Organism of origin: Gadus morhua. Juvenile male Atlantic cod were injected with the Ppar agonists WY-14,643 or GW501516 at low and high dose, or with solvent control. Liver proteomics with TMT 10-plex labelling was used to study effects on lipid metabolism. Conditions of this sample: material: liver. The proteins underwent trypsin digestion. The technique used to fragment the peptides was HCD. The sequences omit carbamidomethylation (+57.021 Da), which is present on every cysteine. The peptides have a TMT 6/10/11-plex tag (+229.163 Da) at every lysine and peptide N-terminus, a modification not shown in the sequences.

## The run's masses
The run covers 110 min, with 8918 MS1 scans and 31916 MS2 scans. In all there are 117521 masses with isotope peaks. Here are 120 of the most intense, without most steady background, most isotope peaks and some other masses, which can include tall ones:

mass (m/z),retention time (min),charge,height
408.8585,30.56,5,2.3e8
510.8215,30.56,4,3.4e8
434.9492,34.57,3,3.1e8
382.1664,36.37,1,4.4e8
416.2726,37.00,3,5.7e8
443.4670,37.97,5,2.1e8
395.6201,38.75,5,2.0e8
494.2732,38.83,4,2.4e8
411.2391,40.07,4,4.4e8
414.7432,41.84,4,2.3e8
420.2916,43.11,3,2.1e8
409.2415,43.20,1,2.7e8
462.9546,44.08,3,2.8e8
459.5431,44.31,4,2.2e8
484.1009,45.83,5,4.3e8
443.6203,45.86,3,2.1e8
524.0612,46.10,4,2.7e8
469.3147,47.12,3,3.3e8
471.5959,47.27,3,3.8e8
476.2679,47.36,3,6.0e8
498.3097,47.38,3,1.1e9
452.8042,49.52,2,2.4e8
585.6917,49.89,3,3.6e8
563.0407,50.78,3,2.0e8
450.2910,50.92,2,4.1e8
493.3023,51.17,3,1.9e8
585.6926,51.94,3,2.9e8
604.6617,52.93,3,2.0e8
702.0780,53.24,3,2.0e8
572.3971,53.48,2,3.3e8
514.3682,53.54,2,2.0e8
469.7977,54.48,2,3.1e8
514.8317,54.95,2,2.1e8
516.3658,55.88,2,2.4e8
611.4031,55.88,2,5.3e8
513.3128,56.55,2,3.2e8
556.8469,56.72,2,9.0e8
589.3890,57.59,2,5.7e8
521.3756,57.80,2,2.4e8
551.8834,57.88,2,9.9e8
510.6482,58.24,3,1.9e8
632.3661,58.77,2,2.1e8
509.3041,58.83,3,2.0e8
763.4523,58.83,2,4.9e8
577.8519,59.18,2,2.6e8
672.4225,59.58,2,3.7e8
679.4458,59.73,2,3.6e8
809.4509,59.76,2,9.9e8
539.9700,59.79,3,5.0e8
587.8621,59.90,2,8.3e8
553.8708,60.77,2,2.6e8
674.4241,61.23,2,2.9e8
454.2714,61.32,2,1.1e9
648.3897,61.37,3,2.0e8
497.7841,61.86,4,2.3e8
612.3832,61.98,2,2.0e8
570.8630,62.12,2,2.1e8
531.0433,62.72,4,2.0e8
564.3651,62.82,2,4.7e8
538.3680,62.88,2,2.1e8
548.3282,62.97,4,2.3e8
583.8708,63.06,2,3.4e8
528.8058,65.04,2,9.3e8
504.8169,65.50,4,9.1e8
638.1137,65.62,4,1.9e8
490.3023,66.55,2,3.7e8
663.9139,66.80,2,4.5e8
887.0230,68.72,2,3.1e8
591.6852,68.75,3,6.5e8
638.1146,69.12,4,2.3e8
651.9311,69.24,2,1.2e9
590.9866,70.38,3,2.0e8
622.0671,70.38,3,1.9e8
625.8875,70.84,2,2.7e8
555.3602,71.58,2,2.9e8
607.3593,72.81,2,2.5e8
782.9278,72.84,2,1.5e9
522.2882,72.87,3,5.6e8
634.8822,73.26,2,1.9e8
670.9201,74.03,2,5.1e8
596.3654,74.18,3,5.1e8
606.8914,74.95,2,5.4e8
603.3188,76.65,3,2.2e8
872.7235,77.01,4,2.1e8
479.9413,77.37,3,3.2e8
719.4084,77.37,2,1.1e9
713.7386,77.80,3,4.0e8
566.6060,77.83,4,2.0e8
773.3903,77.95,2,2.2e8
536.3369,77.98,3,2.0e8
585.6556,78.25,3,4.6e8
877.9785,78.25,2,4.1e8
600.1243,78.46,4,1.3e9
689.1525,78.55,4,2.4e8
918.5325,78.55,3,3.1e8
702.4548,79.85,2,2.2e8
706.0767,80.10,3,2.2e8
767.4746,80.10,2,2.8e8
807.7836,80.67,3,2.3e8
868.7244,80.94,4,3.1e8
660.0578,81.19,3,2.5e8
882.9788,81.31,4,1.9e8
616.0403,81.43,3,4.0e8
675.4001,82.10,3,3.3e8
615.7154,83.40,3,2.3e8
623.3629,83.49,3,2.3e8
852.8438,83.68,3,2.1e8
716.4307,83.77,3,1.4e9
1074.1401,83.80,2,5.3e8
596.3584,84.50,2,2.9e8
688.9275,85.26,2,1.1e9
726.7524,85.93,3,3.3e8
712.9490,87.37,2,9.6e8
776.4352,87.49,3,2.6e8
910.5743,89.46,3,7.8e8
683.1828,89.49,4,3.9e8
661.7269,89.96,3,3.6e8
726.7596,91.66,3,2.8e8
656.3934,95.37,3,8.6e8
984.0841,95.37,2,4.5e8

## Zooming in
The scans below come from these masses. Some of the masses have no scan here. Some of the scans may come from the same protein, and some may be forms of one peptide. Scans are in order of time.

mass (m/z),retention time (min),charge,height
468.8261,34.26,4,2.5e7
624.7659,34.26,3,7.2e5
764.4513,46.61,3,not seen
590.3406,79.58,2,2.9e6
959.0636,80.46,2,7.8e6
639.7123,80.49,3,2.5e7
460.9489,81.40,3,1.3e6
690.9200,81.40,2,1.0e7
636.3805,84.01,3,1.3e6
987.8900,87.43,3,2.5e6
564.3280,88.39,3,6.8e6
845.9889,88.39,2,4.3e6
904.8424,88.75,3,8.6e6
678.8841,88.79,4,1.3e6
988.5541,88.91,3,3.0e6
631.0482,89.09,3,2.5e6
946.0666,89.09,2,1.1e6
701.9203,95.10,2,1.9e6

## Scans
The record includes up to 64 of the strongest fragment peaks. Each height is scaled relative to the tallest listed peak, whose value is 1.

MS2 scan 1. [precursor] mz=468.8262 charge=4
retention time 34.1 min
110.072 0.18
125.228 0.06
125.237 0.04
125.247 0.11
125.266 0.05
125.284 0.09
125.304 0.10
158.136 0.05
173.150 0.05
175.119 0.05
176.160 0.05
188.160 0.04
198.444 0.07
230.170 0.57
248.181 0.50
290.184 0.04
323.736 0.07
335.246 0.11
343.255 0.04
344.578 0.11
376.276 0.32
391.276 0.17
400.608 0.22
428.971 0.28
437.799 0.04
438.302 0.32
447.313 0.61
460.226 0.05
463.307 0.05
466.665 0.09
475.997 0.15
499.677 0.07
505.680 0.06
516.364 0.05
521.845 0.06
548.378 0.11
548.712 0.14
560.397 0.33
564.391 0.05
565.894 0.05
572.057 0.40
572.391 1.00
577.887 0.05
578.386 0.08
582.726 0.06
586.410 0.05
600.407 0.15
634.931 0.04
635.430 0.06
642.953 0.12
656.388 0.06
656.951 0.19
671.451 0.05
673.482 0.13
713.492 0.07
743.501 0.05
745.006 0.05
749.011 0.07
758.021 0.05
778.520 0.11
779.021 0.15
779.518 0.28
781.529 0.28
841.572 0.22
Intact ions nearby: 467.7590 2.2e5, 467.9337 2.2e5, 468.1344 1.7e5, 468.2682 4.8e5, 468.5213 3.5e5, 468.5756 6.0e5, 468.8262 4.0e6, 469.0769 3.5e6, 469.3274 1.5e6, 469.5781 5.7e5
Candidate: SKKPALIAK - 0.95
Peak assignments:
110.072 0.18 = none
125.228 0.06 = none
125.237 0.04 = none
125.247 0.11 = none
125.266 0.05 = none
125.284 0.09 = none
125.304 0.10 = none
158.136 0.05 = none
173.150 0.05 = none
175.119 0.05 = none
176.160 0.05 = none
188.160 0.04 = none
198.444 0.07 = none
230.170 0.57 = intact tag
248.181 0.50 = none
290.184 0.04 = none
323.736 0.07 = none
335.246 0.11 = none
343.255 0.04 = none
344.578 0.11 = b_3^3
376.276 0.32 = y_1
391.276 0.17 = none
400.608 0.22 = b_5^3
428.971 0.28 = none
437.799 0.04 = none
438.302 0.32 = b_6^3
447.313 0.61 = y_2
460.226 0.05 = none
463.307 0.05 = none
466.665 0.09 = none
475.997 0.15 = b_7^3
499.677 0.07 = b_8^3
505.680 0.06 = none
516.364 0.05 = b_3^2
521.845 0.06 = none
548.378 0.11 = none
548.712 0.14 = none
560.397 0.33 = y_3
564.391 0.05 = none
565.894 0.05 = none
572.057 0.40 = none
572.391 1.00 = none
577.887 0.05 = none
578.386 0.08 = none
582.726 0.06 = none
586.410 0.05 = none
600.407 0.15 = b_5^2
634.931 0.04 = none
635.430 0.06 = none
642.953 0.12 = none
656.388 0.06 = none
656.951 0.19 = b_6^2
671.451 0.05 = none
673.482 0.13 = y_4
713.492 0.07 = b_7^2
743.501 0.05 = none
745.006 0.05 = none
749.011 0.07 = b_8^2
758.021 0.05 = none
778.520 0.11 = none
779.021 0.15 = none
779.518 0.28 = none
781.529 0.28 = none
841.572 0.22 = y_6

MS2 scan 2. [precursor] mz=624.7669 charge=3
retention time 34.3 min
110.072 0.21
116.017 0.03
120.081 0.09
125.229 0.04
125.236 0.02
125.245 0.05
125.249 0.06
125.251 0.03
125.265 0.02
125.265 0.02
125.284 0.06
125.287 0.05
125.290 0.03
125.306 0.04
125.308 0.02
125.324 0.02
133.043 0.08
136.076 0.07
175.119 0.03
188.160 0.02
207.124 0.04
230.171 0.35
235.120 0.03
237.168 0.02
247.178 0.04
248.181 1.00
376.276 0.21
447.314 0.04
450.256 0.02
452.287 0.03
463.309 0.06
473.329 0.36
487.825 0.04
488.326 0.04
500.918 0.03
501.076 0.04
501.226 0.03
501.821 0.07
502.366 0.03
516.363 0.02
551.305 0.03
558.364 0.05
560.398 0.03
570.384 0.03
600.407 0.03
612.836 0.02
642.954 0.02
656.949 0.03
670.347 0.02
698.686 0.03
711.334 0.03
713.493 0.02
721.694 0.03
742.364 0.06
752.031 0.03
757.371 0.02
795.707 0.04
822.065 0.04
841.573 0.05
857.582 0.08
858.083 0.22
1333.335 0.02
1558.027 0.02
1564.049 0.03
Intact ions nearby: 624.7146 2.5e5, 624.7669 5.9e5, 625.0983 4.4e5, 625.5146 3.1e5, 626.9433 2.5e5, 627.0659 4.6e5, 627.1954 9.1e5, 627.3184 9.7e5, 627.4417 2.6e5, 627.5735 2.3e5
Same neutral mass as scan 1, in a different charge state and at about the same time. Shared peaks include that scan's b_3^2, b_5^2, b_6^2, b_7^2, y_1, y_2, y_3 and y_6.
Candidate: SKKPALIAK - 0.90
Peak assignments:
110.072 0.21 = none
116.017 0.03 = none
120.081 0.09 = none
125.229 0.04 = none
125.236 0.02 = none
125.245 0.05 = none
125.249 0.06 = none
125.251 0.03 = none
125.265 0.02 = none
125.265 0.02 = none
125.284 0.06 = none
125.287 0.05 = none
125.290 0.03 = none
125.306 0.04 = none
125.308 0.02 = none
125.324 0.02 = none
133.043 0.08 = none
136.076 0.07 = none
175.119 0.03 = none
188.160 0.02 = none
207.124 0.04 = none
230.171 0.35 = intact tag
235.120 0.03 = none
237.168 0.02 = none
247.178 0.04 = none
248.181 1.00 = none
376.276 0.21 = y_1
447.314 0.04 = y_2
450.256 0.02 = none
452.287 0.03 = none
463.309 0.06 = none
473.329 0.36 = none
487.825 0.04 = none
488.326 0.04 = none
500.918 0.03 = none
501.076 0.04 = none
501.226 0.03 = none
501.821 0.07 = none
502.366 0.03 = none
516.363 0.02 = b_3^2
551.305 0.03 = none
558.364 0.05 = none
560.398 0.03 = y_3
570.384 0.03 = none
600.407 0.03 = b_5^2
612.836 0.02 = none
642.954 0.02 = none
656.949 0.03 = b_6^2
670.347 0.02 = none
698.686 0.03 = none
711.334 0.03 = none
713.493 0.02 = b_7^2
721.694 0.03 = none
742.364 0.06 = none
752.031 0.03 = none
757.371 0.02 = none
795.707 0.04 = none
822.065 0.04 = none
841.573 0.05 = y_6
857.582 0.08 = none
858.083 0.22 = none
1333.335 0.02 = none
1558.027 0.02 = none
1564.049 0.03 = none

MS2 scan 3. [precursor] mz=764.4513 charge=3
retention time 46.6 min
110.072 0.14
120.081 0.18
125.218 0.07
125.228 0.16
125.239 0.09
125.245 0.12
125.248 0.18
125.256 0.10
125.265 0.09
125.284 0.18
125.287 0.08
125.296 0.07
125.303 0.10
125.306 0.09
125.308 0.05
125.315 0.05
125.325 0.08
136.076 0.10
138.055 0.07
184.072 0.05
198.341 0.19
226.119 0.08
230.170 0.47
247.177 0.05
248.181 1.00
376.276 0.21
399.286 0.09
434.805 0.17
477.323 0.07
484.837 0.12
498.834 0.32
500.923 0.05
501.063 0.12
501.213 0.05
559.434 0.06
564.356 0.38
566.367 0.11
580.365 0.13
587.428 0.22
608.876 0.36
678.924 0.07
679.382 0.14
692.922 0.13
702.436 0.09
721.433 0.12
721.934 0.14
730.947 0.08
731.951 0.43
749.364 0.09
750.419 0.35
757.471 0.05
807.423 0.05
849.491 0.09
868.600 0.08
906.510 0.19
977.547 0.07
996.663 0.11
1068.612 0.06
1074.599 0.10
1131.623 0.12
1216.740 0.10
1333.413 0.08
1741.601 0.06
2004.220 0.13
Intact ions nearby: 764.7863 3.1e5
Candidate: KPLAQYGPAGVADSTK via the M+1 peak - 0.99
Peak assignments:
110.072 0.14 = none
120.081 0.18 = none
125.218 0.07 = none
125.228 0.16 = none
125.239 0.09 = none
125.245 0.12 = none
125.248 0.18 = none
125.256 0.10 = none
125.265 0.09 = none
125.284 0.18 = none
125.287 0.08 = none
125.296 0.07 = none
125.303 0.10 = none
125.306 0.09 = none
125.308 0.05 = none
125.315 0.05 = none
125.325 0.08 = none
136.076 0.10 = Y immonium
138.055 0.07 = none
184.072 0.05 = none
198.341 0.19 = none
226.119 0.08 = GPA internal
230.170 0.47 = intact tag
247.177 0.05 = none
248.181 1.00 = none
376.276 0.21 = y_1
399.286 0.09 = b_3^2
434.805 0.17 = b_4^2
477.323 0.07 = y_2
484.837 0.12 = none
498.834 0.32 = b_5^2
500.923 0.05 = none
501.063 0.12 = none
501.213 0.05 = none
559.434 0.06 = a_1
564.356 0.38 = y_3
566.367 0.11 = none
580.365 0.13 = b_6^2
587.428 0.22 = b_1
608.876 0.36 = b_7^2
678.924 0.07 = none
679.382 0.14 = y_4
692.922 0.13 = b_9^2
702.436 0.09 = none
721.433 0.12 = b_10^2
721.934 0.14 = b_10^2 M+1
730.947 0.08 = none
731.951 0.43 = none
749.364 0.09 = none
750.419 0.35 = y_5
757.471 0.05 = none
807.423 0.05 = none
849.491 0.09 = y_6
868.600 0.08 = b_4
906.510 0.19 = y_7
977.547 0.07 = y_8
996.663 0.11 = b_5
1068.612 0.06 = none
1074.599 0.10 = y_9
1131.623 0.12 = y_10
1216.740 0.10 = b_7
1333.413 0.08 = none
1741.601 0.06 = none
2004.220 0.13 = none

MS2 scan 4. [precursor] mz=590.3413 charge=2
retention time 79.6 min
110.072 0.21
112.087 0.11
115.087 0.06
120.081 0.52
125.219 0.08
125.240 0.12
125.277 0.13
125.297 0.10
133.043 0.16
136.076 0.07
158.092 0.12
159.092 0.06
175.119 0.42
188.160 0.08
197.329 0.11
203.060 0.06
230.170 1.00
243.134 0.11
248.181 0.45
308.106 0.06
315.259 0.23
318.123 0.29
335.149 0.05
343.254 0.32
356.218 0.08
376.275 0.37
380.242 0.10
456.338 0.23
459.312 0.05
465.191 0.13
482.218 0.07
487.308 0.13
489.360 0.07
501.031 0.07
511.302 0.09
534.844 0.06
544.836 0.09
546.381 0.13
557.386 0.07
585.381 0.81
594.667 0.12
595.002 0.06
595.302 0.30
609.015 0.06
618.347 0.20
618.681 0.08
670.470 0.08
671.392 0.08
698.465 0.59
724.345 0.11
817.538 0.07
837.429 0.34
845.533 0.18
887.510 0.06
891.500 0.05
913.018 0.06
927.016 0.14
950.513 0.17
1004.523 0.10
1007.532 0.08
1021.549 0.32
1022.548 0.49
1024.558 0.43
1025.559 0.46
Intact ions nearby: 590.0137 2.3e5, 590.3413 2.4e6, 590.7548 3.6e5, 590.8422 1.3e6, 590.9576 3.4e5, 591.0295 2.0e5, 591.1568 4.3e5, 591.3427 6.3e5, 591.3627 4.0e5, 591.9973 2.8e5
Candidate: LLELFCR - 0.99
Peak assignments:
110.072 0.21 = none
112.087 0.11 = R-NH3 immonium
115.087 0.06 = none
120.081 0.52 = F immonium
125.219 0.08 = none
125.240 0.12 = none
125.277 0.13 = none
125.297 0.10 = none
133.043 0.16 = C(cam) immonium
136.076 0.07 = none
158.092 0.12 = y_1-NH3
159.092 0.06 = none
175.119 0.42 = y_1
188.160 0.08 = none
197.329 0.11 = none
203.060 0.06 = none
230.170 1.00 = intact tag
243.134 0.11 = none
248.181 0.45 = none
308.106 0.06 = none
315.259 0.23 = a_1
318.123 0.29 = y_2-NH3
335.149 0.05 = y_2
343.254 0.32 = b_1
356.218 0.08 = LEL internal
376.275 0.37 = none
380.242 0.10 = none
456.338 0.23 = b_2
459.312 0.05 = none
465.191 0.13 = y_3-NH3
482.218 0.07 = y_3
487.308 0.13 = none
489.360 0.07 = none
501.031 0.07 = none
511.302 0.09 = none
534.844 0.06 = none
544.836 0.09 = none
546.381 0.13 = none
557.386 0.07 = a_3
585.381 0.81 = b_3
594.667 0.12 = none
595.002 0.06 = none
595.302 0.30 = y_4
609.015 0.06 = none
618.347 0.20 = none
618.681 0.08 = none
670.470 0.08 = a_4
671.392 0.08 = none
698.465 0.59 = b_4
724.345 0.11 = y_5
817.538 0.07 = a_5
837.429 0.34 = y_6
845.533 0.18 = b_5
887.510 0.06 = none
891.500 0.05 = none
913.018 0.06 = none
927.016 0.14 = none
950.513 0.17 = none
1004.523 0.10 = none
1007.532 0.08 = none
1021.549 0.32 = none
1022.548 0.49 = none
1024.558 0.43 = none
1025.559 0.46 = none

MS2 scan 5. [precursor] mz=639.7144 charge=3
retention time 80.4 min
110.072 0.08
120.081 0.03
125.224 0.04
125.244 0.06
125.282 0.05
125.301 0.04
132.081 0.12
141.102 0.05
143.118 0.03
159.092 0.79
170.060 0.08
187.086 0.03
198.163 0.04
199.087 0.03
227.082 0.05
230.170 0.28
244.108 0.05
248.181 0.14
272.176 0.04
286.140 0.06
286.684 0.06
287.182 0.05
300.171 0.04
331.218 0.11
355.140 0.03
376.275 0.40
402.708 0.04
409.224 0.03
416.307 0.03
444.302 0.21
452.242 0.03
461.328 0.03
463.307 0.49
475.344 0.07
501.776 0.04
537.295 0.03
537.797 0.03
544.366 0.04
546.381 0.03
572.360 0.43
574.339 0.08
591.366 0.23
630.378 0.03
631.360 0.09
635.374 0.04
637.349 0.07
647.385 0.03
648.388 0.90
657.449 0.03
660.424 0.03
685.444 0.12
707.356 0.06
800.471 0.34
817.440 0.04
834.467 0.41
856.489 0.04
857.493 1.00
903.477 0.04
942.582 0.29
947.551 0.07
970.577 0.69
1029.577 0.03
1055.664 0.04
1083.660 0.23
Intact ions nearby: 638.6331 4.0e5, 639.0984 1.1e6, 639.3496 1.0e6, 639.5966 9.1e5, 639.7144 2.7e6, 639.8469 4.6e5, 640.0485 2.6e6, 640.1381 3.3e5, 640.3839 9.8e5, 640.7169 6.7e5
Candidate: TIQLDGLLWGQSK - 0.99
Peak assignments:
110.072 0.08 = none
120.081 0.03 = none
125.224 0.04 = none
125.244 0.06 = none
125.282 0.05 = none
125.301 0.04 = none
132.081 0.12 = none
141.102 0.05 = none
143.118 0.03 = none
159.092 0.79 = W immonium
170.060 0.08 = none
187.086 0.03 = none
198.163 0.04 = none
199.087 0.03 = none
227.082 0.05 = none
230.170 0.28 = intact tag
244.108 0.05 = WG internal
248.181 0.14 = none
272.176 0.04 = LW-CO internal
286.140 0.06 = LDG internal
286.684 0.06 = none
287.182 0.05 = y_3-H2O^2
300.171 0.04 = LW internal
331.218 0.11 = b_1
355.140 0.03 = none
376.275 0.40 = y_1
402.708 0.04 = none
409.224 0.03 = y_5-NH3^2
416.307 0.03 = a_2
444.302 0.21 = b_2
452.242 0.03 = none
461.328 0.03 = none
463.307 0.49 = y_2
475.344 0.07 = none
501.776 0.04 = none
537.295 0.03 = none
537.797 0.03 = none
544.366 0.04 = a_3
546.381 0.03 = none
572.360 0.43 = b_3
574.339 0.08 = y_3-NH3
591.366 0.23 = y_3
630.378 0.03 = y_4-H2O
631.360 0.09 = y_4-NH3
635.374 0.04 = none
637.349 0.07 = none
647.385 0.03 = none
648.388 0.90 = y_4
657.449 0.03 = a_4
660.424 0.03 = none
685.444 0.12 = b_4
707.356 0.06 = none
800.471 0.34 = b_5
817.440 0.04 = y_5-NH3
834.467 0.41 = y_5
856.489 0.04 = none
857.493 1.00 = b_6
903.477 0.04 = none
942.582 0.29 = a_7
947.551 0.07 = y_6
970.577 0.69 = b_7
1029.577 0.03 = none
1055.664 0.04 = a_8
1083.660 0.23 = b_8

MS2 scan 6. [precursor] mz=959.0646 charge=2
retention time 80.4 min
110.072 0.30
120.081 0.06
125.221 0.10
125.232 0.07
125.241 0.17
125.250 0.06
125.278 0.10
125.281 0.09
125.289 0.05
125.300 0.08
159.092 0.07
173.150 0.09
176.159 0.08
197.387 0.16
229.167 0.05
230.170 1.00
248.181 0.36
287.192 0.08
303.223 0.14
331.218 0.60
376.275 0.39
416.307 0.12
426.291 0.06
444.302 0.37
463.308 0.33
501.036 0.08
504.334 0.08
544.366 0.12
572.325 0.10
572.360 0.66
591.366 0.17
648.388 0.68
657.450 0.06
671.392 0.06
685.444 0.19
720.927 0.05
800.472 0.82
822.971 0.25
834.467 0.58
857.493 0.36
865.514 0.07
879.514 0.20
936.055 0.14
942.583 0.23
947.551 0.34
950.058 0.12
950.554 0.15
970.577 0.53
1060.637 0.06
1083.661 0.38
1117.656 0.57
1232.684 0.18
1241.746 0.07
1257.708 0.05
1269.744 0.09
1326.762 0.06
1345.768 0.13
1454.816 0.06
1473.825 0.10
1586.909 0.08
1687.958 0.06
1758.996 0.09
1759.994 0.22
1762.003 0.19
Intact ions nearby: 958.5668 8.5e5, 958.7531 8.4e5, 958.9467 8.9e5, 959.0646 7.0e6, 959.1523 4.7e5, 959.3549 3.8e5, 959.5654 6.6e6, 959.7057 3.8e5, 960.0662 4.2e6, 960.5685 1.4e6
Same neutral mass as scan 5, in a different charge state and at about the same time. Shared peaks include scan 5's b_7, b_8, y_1, y_2, y_3, y_4, y_5 and y_6.
Candidate: TIQLDGLLWGQSK - 0.99
Peak assignments:
110.072 0.30 = none
120.081 0.06 = none
125.221 0.10 = none
125.232 0.07 = none
125.241 0.17 = none
125.250 0.06 = none
125.278 0.10 = none
125.281 0.09 = none
125.289 0.05 = none
125.300 0.08 = none
159.092 0.07 = W immonium
173.150 0.09 = none
176.159 0.08 = none
197.387 0.16 = none
229.167 0.05 = none
230.170 1.00 = intact tag
248.181 0.36 = none
287.192 0.08 = none
303.223 0.14 = a_1
331.218 0.60 = b_1
376.275 0.39 = y_1
416.307 0.12 = a_2
426.291 0.06 = b_2-H2O
444.302 0.37 = b_2
463.308 0.33 = y_2
501.036 0.08 = none
504.334 0.08 = none
544.366 0.12 = a_3
572.325 0.10 = none
572.360 0.66 = b_3
591.366 0.17 = y_3
648.388 0.68 = y_4
657.450 0.06 = a_4
671.392 0.06 = none
685.444 0.19 = b_4
720.927 0.05 = none
800.472 0.82 = b_5
822.971 0.25 = none
834.467 0.58 = y_5
857.493 0.36 = b_6
865.514 0.07 = none
879.514 0.20 = none
936.055 0.14 = none
942.583 0.23 = a_7
947.551 0.34 = y_6
950.058 0.12 = precursor-H2O^2
950.554 0.15 = precursor-NH3^2
970.577 0.53 = b_7
1060.637 0.06 = y_7
1083.661 0.38 = b_8
1117.656 0.57 = y_8
1232.684 0.18 = y_9
1241.746 0.07 = a_9
1257.708 0.05 = none
1269.744 0.09 = b_9
1326.762 0.06 = b_10
1345.768 0.13 = y_10
1454.816 0.06 = b_11
1473.825 0.10 = y_11
1586.909 0.08 = y_12
1687.958 0.06 = none
1758.996 0.09 = none
1759.994 0.22 = none
1762.003 0.19 = none

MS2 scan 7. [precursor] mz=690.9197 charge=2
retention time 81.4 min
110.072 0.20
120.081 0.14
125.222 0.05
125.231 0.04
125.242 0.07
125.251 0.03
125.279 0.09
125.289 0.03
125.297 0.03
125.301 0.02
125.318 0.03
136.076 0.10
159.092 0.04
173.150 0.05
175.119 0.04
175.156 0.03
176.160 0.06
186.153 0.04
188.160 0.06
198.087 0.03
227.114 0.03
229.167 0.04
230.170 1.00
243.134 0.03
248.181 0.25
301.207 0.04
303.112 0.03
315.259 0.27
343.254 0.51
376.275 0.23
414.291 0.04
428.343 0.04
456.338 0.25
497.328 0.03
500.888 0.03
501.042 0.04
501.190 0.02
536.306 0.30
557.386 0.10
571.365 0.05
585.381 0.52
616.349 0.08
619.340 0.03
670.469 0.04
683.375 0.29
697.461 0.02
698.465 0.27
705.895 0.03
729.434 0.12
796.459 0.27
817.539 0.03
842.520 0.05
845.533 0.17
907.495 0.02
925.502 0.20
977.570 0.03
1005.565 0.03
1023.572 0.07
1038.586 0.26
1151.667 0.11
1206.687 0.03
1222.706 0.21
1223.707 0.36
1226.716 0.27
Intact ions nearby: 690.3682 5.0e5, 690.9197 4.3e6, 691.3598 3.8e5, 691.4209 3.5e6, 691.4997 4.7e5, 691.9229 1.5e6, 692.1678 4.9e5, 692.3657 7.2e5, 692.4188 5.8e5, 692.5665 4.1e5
Candidate: LLELFCK - 0.85 or ILELFCK - 0.10
These differ only by I and L, which have the same mass.
Peak assignments for the leading candidate:
110.072 0.20 = none
120.081 0.14 = F immonium
125.222 0.05 = none
125.231 0.04 = none
125.242 0.07 = none
125.251 0.03 = none
125.279 0.09 = none
125.289 0.03 = none
125.297 0.03 = none
125.301 0.02 = none
125.318 0.03 = none
136.076 0.10 = none
159.092 0.04 = none
173.150 0.05 = none
175.119 0.04 = none
175.156 0.03 = none
176.160 0.06 = none
186.153 0.04 = none
188.160 0.06 = none
198.087 0.03 = none
227.114 0.03 = none
229.167 0.04 = none
230.170 1.00 = intact tag
243.134 0.03 = LE internal
248.181 0.25 = none
301.207 0.04 = none
303.112 0.03 = none
315.259 0.27 = a_1
343.254 0.51 = b_1
376.275 0.23 = y_1
414.291 0.04 = none
428.343 0.04 = a_2
456.338 0.25 = b_2
497.328 0.03 = none
500.888 0.03 = none
501.042 0.04 = none
501.190 0.02 = none
536.306 0.30 = y_2
557.386 0.10 = a_3
571.365 0.05 = none
585.381 0.52 = b_3
616.349 0.08 = none
619.340 0.03 = none
670.469 0.04 = a_4
683.375 0.29 = y_3
697.461 0.02 = none
698.465 0.27 = b_4
705.895 0.03 = none
729.434 0.12 = none
796.459 0.27 = y_4
817.539 0.03 = a_5
842.520 0.05 = none
845.533 0.17 = b_5
907.495 0.02 = y_5-H2O
925.502 0.20 = y_5
977.570 0.03 = a_6
1005.565 0.03 = b_6
1023.572 0.07 = none
1038.586 0.26 = y_6
1151.667 0.11 = none
1206.687 0.03 = none
1222.706 0.21 = none
1223.707 0.36 = none
1226.716 0.27 = none

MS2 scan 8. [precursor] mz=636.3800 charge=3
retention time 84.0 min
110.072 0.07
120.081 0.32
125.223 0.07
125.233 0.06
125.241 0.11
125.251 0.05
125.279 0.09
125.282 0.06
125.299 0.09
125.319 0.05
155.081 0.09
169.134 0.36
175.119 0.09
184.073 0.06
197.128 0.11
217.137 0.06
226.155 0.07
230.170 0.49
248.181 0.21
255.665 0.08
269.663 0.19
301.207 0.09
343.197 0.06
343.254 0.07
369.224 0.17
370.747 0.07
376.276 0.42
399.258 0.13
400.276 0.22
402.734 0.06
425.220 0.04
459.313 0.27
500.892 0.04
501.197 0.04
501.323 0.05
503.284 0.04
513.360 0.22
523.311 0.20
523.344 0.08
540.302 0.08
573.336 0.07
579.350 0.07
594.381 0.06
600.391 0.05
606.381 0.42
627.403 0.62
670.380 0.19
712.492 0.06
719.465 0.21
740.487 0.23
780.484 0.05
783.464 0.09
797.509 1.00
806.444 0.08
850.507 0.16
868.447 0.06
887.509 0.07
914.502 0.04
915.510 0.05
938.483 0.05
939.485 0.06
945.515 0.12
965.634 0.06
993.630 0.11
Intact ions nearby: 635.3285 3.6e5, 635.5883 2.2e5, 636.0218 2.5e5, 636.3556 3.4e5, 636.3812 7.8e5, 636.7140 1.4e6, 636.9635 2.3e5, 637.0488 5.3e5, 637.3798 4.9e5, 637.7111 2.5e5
Candidate: AVINLGPVMLFM(+15.99)K - 0.99
Peak assignments:
110.072 0.07 = none
120.081 0.32 = F immonium
125.223 0.07 = none
125.233 0.06 = none
125.241 0.11 = none
125.251 0.05 = none
125.279 0.09 = none
125.282 0.06 = none
125.299 0.09 = none
125.319 0.05 = none
155.081 0.09 = GP internal
169.134 0.36 = PV-CO internal
175.119 0.09 = none
184.073 0.06 = none
197.128 0.11 = PV internal
217.137 0.06 = none
226.155 0.07 = none
230.170 0.49 = intact tag
248.181 0.21 = none
255.665 0.08 = none
269.663 0.19 = none
301.207 0.09 = b_1
343.197 0.06 = none
343.254 0.07 = none
369.224 0.17 = none
370.747 0.07 = none
376.276 0.42 = y_1
399.258 0.13 = none
400.276 0.22 = b_2
402.734 0.06 = none
425.220 0.04 = none
459.313 0.27 = y_2-CH4SO
500.892 0.04 = none
501.197 0.04 = none
501.323 0.05 = none
503.284 0.04 = none
513.360 0.22 = b_3
523.311 0.20 = y_2
523.344 0.08 = none
540.302 0.08 = none
573.336 0.07 = none
579.350 0.07 = none
594.381 0.06 = none
600.391 0.05 = none
606.381 0.42 = y_3-CH4SO
627.403 0.62 = b_4
670.380 0.19 = y_3
712.492 0.06 = a_5
719.465 0.21 = y_4-CH4SO
740.487 0.23 = b_5
780.484 0.05 = b_6-NH3
783.464 0.09 = y_4
797.509 1.00 = b_6
806.444 0.08 = none
850.507 0.16 = y_5-CH4SO
868.447 0.06 = none
887.509 0.07 = none
914.502 0.04 = y_5
915.510 0.05 = y_5 M+1
938.483 0.05 = none
939.485 0.06 = none
945.515 0.12 = none
965.634 0.06 = a_8
993.630 0.11 = b_8

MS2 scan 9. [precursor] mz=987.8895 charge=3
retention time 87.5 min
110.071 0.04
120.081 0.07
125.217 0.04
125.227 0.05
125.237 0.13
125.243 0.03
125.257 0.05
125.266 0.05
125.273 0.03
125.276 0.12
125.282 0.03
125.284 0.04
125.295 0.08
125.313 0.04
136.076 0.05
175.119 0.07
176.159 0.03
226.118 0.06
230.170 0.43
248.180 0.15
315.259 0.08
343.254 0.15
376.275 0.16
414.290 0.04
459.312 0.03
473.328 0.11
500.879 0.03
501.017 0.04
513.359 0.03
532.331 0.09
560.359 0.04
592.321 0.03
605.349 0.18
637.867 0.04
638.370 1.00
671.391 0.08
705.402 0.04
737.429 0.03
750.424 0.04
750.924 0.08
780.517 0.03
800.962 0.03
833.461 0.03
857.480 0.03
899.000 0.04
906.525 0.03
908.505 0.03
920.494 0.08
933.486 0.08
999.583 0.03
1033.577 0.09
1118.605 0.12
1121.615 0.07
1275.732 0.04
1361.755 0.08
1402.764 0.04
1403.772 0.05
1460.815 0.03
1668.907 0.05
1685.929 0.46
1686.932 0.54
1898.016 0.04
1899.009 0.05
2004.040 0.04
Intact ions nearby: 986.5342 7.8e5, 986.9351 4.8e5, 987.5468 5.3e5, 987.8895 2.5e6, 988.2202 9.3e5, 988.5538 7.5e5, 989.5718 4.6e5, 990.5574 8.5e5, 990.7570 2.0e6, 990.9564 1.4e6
Candidate: IFDTKPDPQVNTLLSQLAAQFR via the M+1 peak - 0.90
Peak assignments:
110.071 0.04 = none
120.081 0.07 = F immonium
125.217 0.04 = none
125.227 0.05 = none
125.237 0.13 = none
125.243 0.03 = none
125.257 0.05 = none
125.266 0.05 = none
125.273 0.03 = none
125.276 0.12 = none
125.282 0.03 = none
125.284 0.04 = none
125.295 0.08 = none
125.313 0.04 = none
136.076 0.05 = none
175.119 0.07 = y_1
176.159 0.03 = none
226.118 0.06 = PQ internal
230.170 0.43 = intact tag
248.180 0.15 = none
315.259 0.08 = a_1
343.254 0.15 = b_1
376.275 0.16 = none
414.290 0.04 = none
459.312 0.03 = TK internal
473.328 0.11 = none
500.879 0.03 = none
501.017 0.04 = none
513.359 0.03 = none
532.331 0.09 = b_5^2
560.359 0.04 = none
592.321 0.03 = y_5
605.349 0.18 = b_3
637.867 0.04 = none
638.370 1.00 = b_7^2
671.391 0.08 = DTKP internal
705.402 0.04 = y_6
737.429 0.03 = none
750.424 0.04 = none
750.924 0.08 = b_9^2
780.517 0.03 = none
800.962 0.03 = none
833.461 0.03 = y_7
857.480 0.03 = b_11^2
899.000 0.04 = b_12-H2O^2
906.525 0.03 = none
908.505 0.03 = none
920.494 0.08 = y_8
933.486 0.08 = none
999.583 0.03 = none
1033.577 0.09 = y_9
1118.605 0.12 = none
1121.615 0.07 = none
1275.732 0.04 = b_7
1361.755 0.08 = y_12
1402.764 0.04 = none
1403.772 0.05 = none
1460.815 0.03 = y_13
1668.907 0.05 = y_15-NH3
1685.929 0.46 = y_15
1686.932 0.54 = y_15 M+1
1898.016 0.04 = y_17
1899.009 0.05 = y_17 M+1
2004.040 0.04 = none

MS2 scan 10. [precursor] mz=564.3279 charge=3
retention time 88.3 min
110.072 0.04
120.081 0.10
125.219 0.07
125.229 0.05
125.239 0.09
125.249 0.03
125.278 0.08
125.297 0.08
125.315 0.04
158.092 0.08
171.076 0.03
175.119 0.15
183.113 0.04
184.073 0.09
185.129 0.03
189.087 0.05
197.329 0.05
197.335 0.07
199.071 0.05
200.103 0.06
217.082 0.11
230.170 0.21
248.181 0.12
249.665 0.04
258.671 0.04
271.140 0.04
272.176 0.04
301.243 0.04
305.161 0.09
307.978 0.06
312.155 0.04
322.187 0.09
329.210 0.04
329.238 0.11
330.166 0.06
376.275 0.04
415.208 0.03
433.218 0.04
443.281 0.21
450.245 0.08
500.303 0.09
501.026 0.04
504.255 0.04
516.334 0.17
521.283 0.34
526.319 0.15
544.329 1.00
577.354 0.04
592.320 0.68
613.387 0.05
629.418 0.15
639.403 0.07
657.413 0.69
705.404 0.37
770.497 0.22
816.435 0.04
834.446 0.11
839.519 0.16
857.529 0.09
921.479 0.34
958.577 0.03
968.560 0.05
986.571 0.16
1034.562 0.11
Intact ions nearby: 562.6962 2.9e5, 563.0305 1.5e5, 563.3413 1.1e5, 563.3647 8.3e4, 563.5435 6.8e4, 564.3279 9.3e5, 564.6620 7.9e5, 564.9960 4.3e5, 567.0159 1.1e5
Candidate: VNTLLSELAAQFR - 0.99
Peak assignments:
110.072 0.04 = none
120.081 0.10 = F immonium
125.219 0.07 = none
125.229 0.05 = none
125.239 0.09 = none
125.249 0.03 = none
125.278 0.08 = none
125.297 0.08 = none
125.315 0.04 = none
158.092 0.08 = y_1-NH3
171.076 0.03 = none
175.119 0.15 = y_1
183.113 0.04 = none
184.073 0.09 = none
185.129 0.03 = LA internal
189.087 0.05 = SE-CO internal
197.329 0.05 = none
197.335 0.07 = none
199.071 0.05 = SE-H2O internal
200.103 0.06 = AQ internal
217.082 0.11 = SE internal
230.170 0.21 = intact tag
248.181 0.12 = none
249.665 0.04 = none
258.671 0.04 = none
271.140 0.04 = AAQ internal
272.176 0.04 = none
301.243 0.04 = a_1
305.161 0.09 = y_2-NH3
307.978 0.06 = none
312.155 0.04 = LSE-H2O internal
322.187 0.09 = y_2
329.210 0.04 = none
329.238 0.11 = b_1
330.166 0.06 = LSE internal
376.275 0.04 = none
415.208 0.03 = none
433.218 0.04 = y_3-NH3
443.281 0.21 = b_2
450.245 0.08 = y_3
500.303 0.09 = none
501.026 0.04 = none
504.255 0.04 = y_4-NH3
516.334 0.17 = a_3
521.283 0.34 = y_4
526.319 0.15 = b_3-H2O
544.329 1.00 = b_3
577.354 0.04 = none
592.320 0.68 = y_5
613.387 0.05 = none
629.418 0.15 = a_4
639.403 0.07 = b_4-H2O
657.413 0.69 = b_4
705.404 0.37 = y_6
770.497 0.22 = b_5
816.435 0.04 = y_7-H2O
834.446 0.11 = y_7
839.519 0.16 = b_6-H2O
857.529 0.09 = b_6
921.479 0.34 = y_8
958.577 0.03 = a_7
968.560 0.05 = b_7-H2O
986.571 0.16 = b_7
1034.562 0.11 = y_9

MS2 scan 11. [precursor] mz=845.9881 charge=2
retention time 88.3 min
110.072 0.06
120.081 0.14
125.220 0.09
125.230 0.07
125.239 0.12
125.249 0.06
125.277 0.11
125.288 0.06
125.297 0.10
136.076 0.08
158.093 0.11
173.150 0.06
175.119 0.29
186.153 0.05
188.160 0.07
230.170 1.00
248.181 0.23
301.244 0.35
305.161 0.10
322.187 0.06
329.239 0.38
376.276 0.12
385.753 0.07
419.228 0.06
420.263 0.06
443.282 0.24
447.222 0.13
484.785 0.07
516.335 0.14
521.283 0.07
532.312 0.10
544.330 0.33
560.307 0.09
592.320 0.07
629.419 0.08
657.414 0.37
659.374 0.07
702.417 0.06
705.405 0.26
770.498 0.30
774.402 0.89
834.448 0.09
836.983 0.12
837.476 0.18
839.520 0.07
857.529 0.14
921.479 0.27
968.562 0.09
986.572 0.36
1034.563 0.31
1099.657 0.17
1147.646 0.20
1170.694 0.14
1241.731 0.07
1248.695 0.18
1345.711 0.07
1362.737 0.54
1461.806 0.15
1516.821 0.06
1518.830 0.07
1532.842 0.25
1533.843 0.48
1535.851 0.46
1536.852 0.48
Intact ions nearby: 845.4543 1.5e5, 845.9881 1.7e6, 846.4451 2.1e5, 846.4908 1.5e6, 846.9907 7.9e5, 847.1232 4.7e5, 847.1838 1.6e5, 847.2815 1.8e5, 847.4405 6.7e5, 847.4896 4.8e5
The same neutral mass as scan 10, in a different charge state and at about the same time. The peaks in common include that scan's y_1, y_2, y_4, y_5, y_6, y_7, y_8 and y_9.
Candidate: VNTLLSELAAQFR - 0.99
Peak assignments:
110.072 0.06 = none
120.081 0.14 = F immonium
125.220 0.09 = none
125.230 0.07 = none
125.239 0.12 = none
125.249 0.06 = none
125.277 0.11 = none
125.288 0.06 = none
125.297 0.10 = none
136.076 0.08 = none
158.093 0.11 = y_1-NH3
173.150 0.06 = none
175.119 0.29 = y_1
186.153 0.05 = none
188.160 0.07 = none
230.170 1.00 = intact tag
248.181 0.23 = none
301.244 0.35 = a_1
305.161 0.10 = y_2-NH3
322.187 0.06 = y_2
329.239 0.38 = b_1
376.276 0.12 = none
385.753 0.07 = none
419.228 0.06 = none
420.263 0.06 = none
443.282 0.24 = b_2
447.222 0.13 = none
484.785 0.07 = none
516.335 0.14 = a_3
521.283 0.07 = y_4
532.312 0.10 = none
544.330 0.33 = b_3
560.307 0.09 = none
592.320 0.07 = y_5
629.419 0.08 = a_4
657.414 0.37 = b_4
659.374 0.07 = none
702.417 0.06 = none
705.405 0.26 = y_6
770.498 0.30 = b_5
774.402 0.89 = none
834.448 0.09 = y_7
836.983 0.12 = precursor-H2O^2
837.476 0.18 = precursor-NH3^2
839.520 0.07 = b_6-H2O
857.529 0.14 = b_6
921.479 0.27 = y_8
968.562 0.09 = b_7-H2O
986.572 0.36 = b_7
1034.563 0.31 = y_9
1099.657 0.17 = b_8
1147.646 0.20 = y_10
1170.694 0.14 = b_9
1241.731 0.07 = b_10
1248.695 0.18 = y_11
1345.711 0.07 = y_12-NH3
1362.737 0.54 = y_12
1461.806 0.15 = none
1516.821 0.06 = none
1518.830 0.07 = none
1532.842 0.25 = none
1533.843 0.48 = none
1535.851 0.46 = none
1536.852 0.48 = none

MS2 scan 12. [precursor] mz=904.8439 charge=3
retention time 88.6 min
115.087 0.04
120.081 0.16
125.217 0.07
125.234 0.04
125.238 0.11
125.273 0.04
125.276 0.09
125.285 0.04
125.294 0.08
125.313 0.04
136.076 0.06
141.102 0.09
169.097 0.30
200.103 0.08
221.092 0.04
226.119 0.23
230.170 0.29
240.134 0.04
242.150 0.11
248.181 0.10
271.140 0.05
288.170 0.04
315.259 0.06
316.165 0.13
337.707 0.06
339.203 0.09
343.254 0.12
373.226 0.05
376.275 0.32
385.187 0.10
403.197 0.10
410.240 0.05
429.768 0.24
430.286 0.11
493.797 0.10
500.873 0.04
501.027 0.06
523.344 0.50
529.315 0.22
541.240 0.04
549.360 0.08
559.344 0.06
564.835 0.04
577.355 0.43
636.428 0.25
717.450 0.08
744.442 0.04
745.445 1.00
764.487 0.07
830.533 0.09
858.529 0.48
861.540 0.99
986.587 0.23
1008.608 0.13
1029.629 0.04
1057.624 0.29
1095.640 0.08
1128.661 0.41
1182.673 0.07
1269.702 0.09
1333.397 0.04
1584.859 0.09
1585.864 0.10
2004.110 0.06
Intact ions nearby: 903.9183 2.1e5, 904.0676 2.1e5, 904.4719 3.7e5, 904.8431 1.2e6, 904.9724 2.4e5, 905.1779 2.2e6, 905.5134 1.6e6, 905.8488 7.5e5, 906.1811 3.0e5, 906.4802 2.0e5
Candidate: ISFPAIQAAPAFSSSFPQIFK - 0.99
Peak assignments:
115.087 0.04 = none
120.081 0.16 = F immonium
125.217 0.07 = none
125.234 0.04 = none
125.238 0.11 = none
125.273 0.04 = none
125.276 0.09 = none
125.285 0.04 = none
125.294 0.08 = none
125.313 0.04 = none
136.076 0.06 = none
141.102 0.09 = PA-CO internal
169.097 0.30 = PA internal
200.103 0.08 = QA internal
221.092 0.04 = none
226.119 0.23 = PQ internal
230.170 0.29 = intact tag
240.134 0.04 = AAP internal
242.150 0.11 = IQ internal
248.181 0.10 = none
271.140 0.05 = QAA internal
288.170 0.04 = none
315.259 0.06 = a_1
316.165 0.13 = FPA internal
337.707 0.06 = none
339.203 0.09 = PQI internal
343.254 0.12 = b_1
373.226 0.05 = none
376.275 0.32 = y_1
385.187 0.10 = none
403.197 0.10 = SFPA internal
410.240 0.05 = PAIQ internal
429.768 0.24 = none
430.286 0.11 = b_2
493.797 0.10 = none
500.873 0.04 = none
501.027 0.06 = none
523.344 0.50 = y_2
529.315 0.22 = none
541.240 0.04 = none
549.360 0.08 = a_3
559.344 0.06 = b_3-H2O
564.835 0.04 = none
577.355 0.43 = b_3
636.428 0.25 = y_3
717.450 0.08 = a_5
744.442 0.04 = none
745.445 1.00 = b_5
764.487 0.07 = y_4
830.533 0.09 = a_6
858.529 0.48 = b_6
861.540 0.99 = y_5
986.587 0.23 = b_7
1008.608 0.13 = y_6
1029.629 0.04 = a_8
1057.624 0.29 = b_8
1095.640 0.08 = y_7
1128.661 0.41 = b_9
1182.673 0.07 = y_8
1269.702 0.09 = y_9
1333.397 0.04 = none
1584.859 0.09 = y_12
1585.864 0.10 = y_12 M+1
2004.110 0.06 = none

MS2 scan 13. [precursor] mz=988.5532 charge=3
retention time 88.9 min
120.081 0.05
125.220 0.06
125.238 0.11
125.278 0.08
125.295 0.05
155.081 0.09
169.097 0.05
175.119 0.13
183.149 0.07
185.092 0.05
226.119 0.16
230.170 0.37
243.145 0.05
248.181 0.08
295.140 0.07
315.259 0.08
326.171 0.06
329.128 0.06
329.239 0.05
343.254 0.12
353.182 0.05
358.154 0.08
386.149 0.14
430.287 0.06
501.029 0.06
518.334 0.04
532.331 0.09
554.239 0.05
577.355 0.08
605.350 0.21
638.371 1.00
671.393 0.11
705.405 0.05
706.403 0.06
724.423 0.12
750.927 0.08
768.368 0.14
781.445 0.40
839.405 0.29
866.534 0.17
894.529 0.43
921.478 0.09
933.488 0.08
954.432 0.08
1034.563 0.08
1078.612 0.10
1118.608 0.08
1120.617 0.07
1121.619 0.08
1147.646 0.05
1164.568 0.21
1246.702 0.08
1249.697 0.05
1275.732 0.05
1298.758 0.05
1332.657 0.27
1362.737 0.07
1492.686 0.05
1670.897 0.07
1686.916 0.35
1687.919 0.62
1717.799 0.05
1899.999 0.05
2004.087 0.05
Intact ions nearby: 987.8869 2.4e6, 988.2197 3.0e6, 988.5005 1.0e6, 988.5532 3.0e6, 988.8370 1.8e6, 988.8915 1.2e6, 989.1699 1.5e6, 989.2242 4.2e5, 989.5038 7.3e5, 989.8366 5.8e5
Candidate: IFDTKPDPQVNTLLSELAAQFR via the M+2 peak - 0.98
Peak assignments:
120.081 0.05 = F immonium
125.220 0.06 = none
125.238 0.11 = none
125.278 0.08 = none
125.295 0.05 = none
155.081 0.09 = none
169.097 0.05 = none
175.119 0.13 = y_1
183.149 0.07 = none
185.092 0.05 = none
226.119 0.16 = none
230.170 0.37 = intact tag
243.145 0.05 = none
248.181 0.08 = none
295.140 0.07 = none
315.259 0.08 = a_1
326.171 0.06 = none
329.128 0.06 = none
329.239 0.05 = none
343.254 0.12 = b_1
353.182 0.05 = none
358.154 0.08 = none
386.149 0.14 = none
430.287 0.06 = none
501.029 0.06 = none
518.334 0.04 = none
532.331 0.09 = b_5^2
554.239 0.05 = none
577.355 0.08 = a_3
605.350 0.21 = b_3
638.371 1.00 = b_7^2
671.393 0.11 = DTKP internal
705.405 0.05 = y_6
706.403 0.06 = b_4
724.423 0.12 = none
750.927 0.08 = b_9^2
768.368 0.14 = none
781.445 0.40 = none
839.405 0.29 = none
866.534 0.17 = none
894.529 0.43 = none
921.478 0.09 = y_8
933.488 0.08 = none
954.432 0.08 = none
1034.563 0.08 = y_9
1078.612 0.10 = none
1118.608 0.08 = none
1120.617 0.07 = b_16-NH3^2
1121.619 0.08 = none
1147.646 0.05 = y_10
1164.568 0.21 = none
1246.702 0.08 = none
1249.697 0.05 = none
1275.732 0.05 = b_7
1298.758 0.05 = none
1332.657 0.27 = none
1362.737 0.07 = y_12
1492.686 0.05 = none
1670.897 0.07 = none
1686.916 0.35 = y_15
1687.919 0.62 = y_15 M+1
1717.799 0.05 = none
1899.999 0.05 = none
2004.087 0.05 = none

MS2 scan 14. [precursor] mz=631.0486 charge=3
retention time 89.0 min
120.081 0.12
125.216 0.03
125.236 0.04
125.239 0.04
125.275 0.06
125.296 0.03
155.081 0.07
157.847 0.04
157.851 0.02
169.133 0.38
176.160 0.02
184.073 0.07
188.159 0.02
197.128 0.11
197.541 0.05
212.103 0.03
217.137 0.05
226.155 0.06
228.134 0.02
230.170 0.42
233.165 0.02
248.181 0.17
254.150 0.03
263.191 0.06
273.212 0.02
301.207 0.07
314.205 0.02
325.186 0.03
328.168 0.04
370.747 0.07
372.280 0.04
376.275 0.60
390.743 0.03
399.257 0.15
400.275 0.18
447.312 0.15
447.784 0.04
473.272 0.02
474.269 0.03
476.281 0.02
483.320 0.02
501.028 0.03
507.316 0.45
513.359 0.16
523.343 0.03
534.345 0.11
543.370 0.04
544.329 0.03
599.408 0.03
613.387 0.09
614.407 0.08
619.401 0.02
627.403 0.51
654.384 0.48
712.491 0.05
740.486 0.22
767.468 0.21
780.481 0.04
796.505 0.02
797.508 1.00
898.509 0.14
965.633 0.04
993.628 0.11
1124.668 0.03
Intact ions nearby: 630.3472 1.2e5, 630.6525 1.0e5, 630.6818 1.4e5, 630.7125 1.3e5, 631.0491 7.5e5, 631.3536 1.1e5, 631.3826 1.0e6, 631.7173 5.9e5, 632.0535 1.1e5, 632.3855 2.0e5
Relative to scan 8, the neutral mass is about 15.99 Da lighter. Shared peaks include that scan's b_1, b_2, b_3, b_4, b_5, b_6, b_8 and y_1. Shifted by that mass: that scan's y_2 to 507.316, y_3 to 654.384, y_4 to 767.468, y_5 to 898.509.
Candidate: AVINLGPVMLFMK - 0.99
Peak assignments:
120.081 0.12 = F immonium
125.216 0.03 = none
125.236 0.04 = none
125.239 0.04 = none
125.275 0.06 = none
125.296 0.03 = none
155.081 0.07 = GP internal
157.847 0.04 = none
157.851 0.02 = none
169.133 0.38 = PV-CO internal
176.160 0.02 = none
184.073 0.07 = none
188.159 0.02 = none
197.128 0.11 = PV internal
197.541 0.05 = none
212.103 0.03 = none
217.137 0.05 = none
226.155 0.06 = none
228.134 0.02 = IN internal
230.170 0.42 = intact tag
233.165 0.02 = none
248.181 0.17 = none
254.150 0.03 = GPV internal
263.191 0.06 = none
273.212 0.02 = a_1
301.207 0.07 = b_1
314.205 0.02 = none
325.186 0.03 = none
328.168 0.04 = PVM internal
370.747 0.07 = none
372.280 0.04 = a_2
376.275 0.60 = y_1
390.743 0.03 = none
399.257 0.15 = none
400.275 0.18 = b_2
447.312 0.15 = none
447.784 0.04 = none
473.272 0.02 = none
474.269 0.03 = none
476.281 0.02 = none
483.320 0.02 = none
501.028 0.03 = none
507.316 0.45 = y_2
513.359 0.16 = b_3
523.343 0.03 = none
534.345 0.11 = none
543.370 0.04 = none
544.329 0.03 = none
599.408 0.03 = a_4
613.387 0.09 = none
614.407 0.08 = none
619.401 0.02 = none
627.403 0.51 = b_4
654.384 0.48 = y_3
712.491 0.05 = a_5
740.486 0.22 = b_5
767.468 0.21 = y_4
780.481 0.04 = b_6-NH3
796.505 0.02 = none
797.508 1.00 = b_6
898.509 0.14 = y_5
965.633 0.04 = a_8
993.628 0.11 = b_8
1124.668 0.03 = b_9

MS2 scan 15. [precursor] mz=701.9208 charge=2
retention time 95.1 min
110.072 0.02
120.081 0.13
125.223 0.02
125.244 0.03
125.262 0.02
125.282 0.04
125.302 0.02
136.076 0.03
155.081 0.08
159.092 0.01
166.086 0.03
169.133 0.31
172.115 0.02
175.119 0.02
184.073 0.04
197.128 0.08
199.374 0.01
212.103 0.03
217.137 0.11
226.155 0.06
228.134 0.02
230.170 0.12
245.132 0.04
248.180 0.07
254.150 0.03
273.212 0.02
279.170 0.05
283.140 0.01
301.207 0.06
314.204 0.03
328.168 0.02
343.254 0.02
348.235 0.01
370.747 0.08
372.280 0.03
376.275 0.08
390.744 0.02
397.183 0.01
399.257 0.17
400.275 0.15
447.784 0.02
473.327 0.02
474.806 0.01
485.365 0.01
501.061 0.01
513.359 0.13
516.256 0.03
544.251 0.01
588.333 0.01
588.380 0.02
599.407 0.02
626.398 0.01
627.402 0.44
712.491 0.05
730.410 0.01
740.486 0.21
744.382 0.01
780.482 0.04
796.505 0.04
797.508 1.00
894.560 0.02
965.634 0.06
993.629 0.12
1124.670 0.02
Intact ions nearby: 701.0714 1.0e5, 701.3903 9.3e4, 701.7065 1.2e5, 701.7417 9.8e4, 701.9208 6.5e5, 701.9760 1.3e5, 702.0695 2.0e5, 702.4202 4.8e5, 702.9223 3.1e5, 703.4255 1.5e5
Compared with scan 14, this peptide measures about 488.30 Da lighter. Recurring here: that scan's b_1, b_2, b_3, b_4, b_5, b_6, b_8 and b_9. Shifted by that mass: scan 14's y_3 to 166.086 (y_1 here), y_4 to 279.170 (y_2 here).
Candidate: AVINLGPVMLF - 0.99
Peak assignments:
110.072 0.02 = none
120.081 0.13 = F immonium
125.223 0.02 = none
125.244 0.03 = none
125.262 0.02 = none
125.282 0.04 = none
125.302 0.02 = none
136.076 0.03 = none
155.081 0.08 = GP internal
159.092 0.01 = none
166.086 0.03 = y_1
169.133 0.31 = PV-CO internal
172.115 0.02 = none
175.119 0.02 = none
184.073 0.04 = none
197.128 0.08 = PV internal
199.374 0.01 = none
212.103 0.03 = none
217.137 0.11 = ML-CO internal
226.155 0.06 = none
228.134 0.02 = IN internal
230.170 0.12 = intact tag
245.132 0.04 = ML internal
248.180 0.07 = none
254.150 0.03 = GPV internal
273.212 0.02 = a_1
279.170 0.05 = y_2
283.140 0.01 = none
301.207 0.06 = b_1
314.204 0.03 = none
328.168 0.02 = PVM internal
343.254 0.02 = none
348.235 0.01 = none
370.747 0.08 = none
372.280 0.03 = a_2
376.275 0.08 = none
390.744 0.02 = none
397.183 0.01 = none
399.257 0.17 = none
400.275 0.15 = b_2
447.784 0.02 = none
473.327 0.02 = none
474.806 0.01 = none
485.365 0.01 = a_3
501.061 0.01 = none
513.359 0.13 = b_3
516.256 0.03 = none
544.251 0.01 = none
588.333 0.01 = none
588.380 0.02 = none
599.407 0.02 = a_4
626.398 0.01 = none
627.402 0.44 = b_4
712.491 0.05 = a_5
730.410 0.01 = none
740.486 0.21 = b_5
744.382 0.01 = none
780.482 0.04 = b_6-NH3
796.505 0.04 = none
797.508 1.00 = b_6
894.560 0.02 = b_7
965.634 0.06 = a_8
993.629 0.12 = b_8
1124.670 0.02 = b_9

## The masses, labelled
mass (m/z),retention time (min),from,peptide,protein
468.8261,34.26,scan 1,SKKPALIAK,eef1b2
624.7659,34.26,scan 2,SKKPALIAK,eef1b2
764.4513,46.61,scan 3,KPLAQYGPAGVADSTK via the M+1 peak,eef1b2
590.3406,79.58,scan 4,LLELFCR,a variant or close relative of E3 ubiquitin-protein ligase TRIM39-like (A0A8C5CJS5)
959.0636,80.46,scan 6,TIQLDGLLWGQSK,eef1b2
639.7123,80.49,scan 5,TIQLDGLLWGQSK,eef1b2
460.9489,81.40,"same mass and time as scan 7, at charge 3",LLELFCK,E3 ubiquitin-protein ligase TRIM39-like (A0A8C5CJS5)
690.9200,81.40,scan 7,LLELFCK,E3 ubiquitin-protein ligase TRIM39-like (A0A8C5CJS5)
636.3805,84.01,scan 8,AVINLGPVMLFM(+15.99)K,Glutaredoxin domain-containing protein (A0A8C5C4W7)
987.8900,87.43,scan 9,IFDTKPDPQVNTLLSQLAAQFR via the M+1 peak,-
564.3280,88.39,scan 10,VNTLLSELAAQFR,E3 ubiquitin-protein ligase TRIM39-like (A0A8C5CJS5)
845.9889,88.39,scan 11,VNTLLSELAAQFR,E3 ubiquitin-protein ligase TRIM39-like (A0A8C5CJS5)
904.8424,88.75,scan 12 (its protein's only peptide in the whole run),ISFPAIQAAPAFSSSFPQIFK,WARS1 (rests on one peptide)
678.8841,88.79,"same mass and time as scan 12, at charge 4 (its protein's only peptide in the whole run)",ISFPAIQAAPAFSSSFPQIFK,WARS1 (rests on one peptide)
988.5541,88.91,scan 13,IFDTKPDPQVNTLLSELAAQFR via the M+2 peak,a variant or close relative of E3 ubiquitin-protein ligase TRIM39-like (A0A8C5CJS5)
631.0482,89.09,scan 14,AVINLGPVMLFMK,Glutaredoxin domain-containing protein (A0A8C5C4W7)
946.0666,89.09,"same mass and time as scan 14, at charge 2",AVINLGPVMLFMK,Glutaredoxin domain-containing protein (A0A8C5C4W7)
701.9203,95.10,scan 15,AVINLGPVMLF,Glutaredoxin domain-containing protein (A0A8C5C4W7)

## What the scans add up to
- Scans 1, 2, 3, 5 and 6: 3 peptides of Elongation factor 1-beta (eef1b2, A0A8C4ZJE4). These scans cover residues 74-89, 137-145 and 170-182 of its 231 residues.
- Scans 4, 7, 10, 11 and 13: 4 peptides of E3 ubiquitin-protein ligase TRIM39-like (LOC115542296, A0A8C5CJS5) or of its close relatives.
- Scans 8, 14 and 15: 2 peptides of Glutaredoxin domain-containing protein (A0A8C5C4W7). These scans cover residues 40-52 of its 143 residues.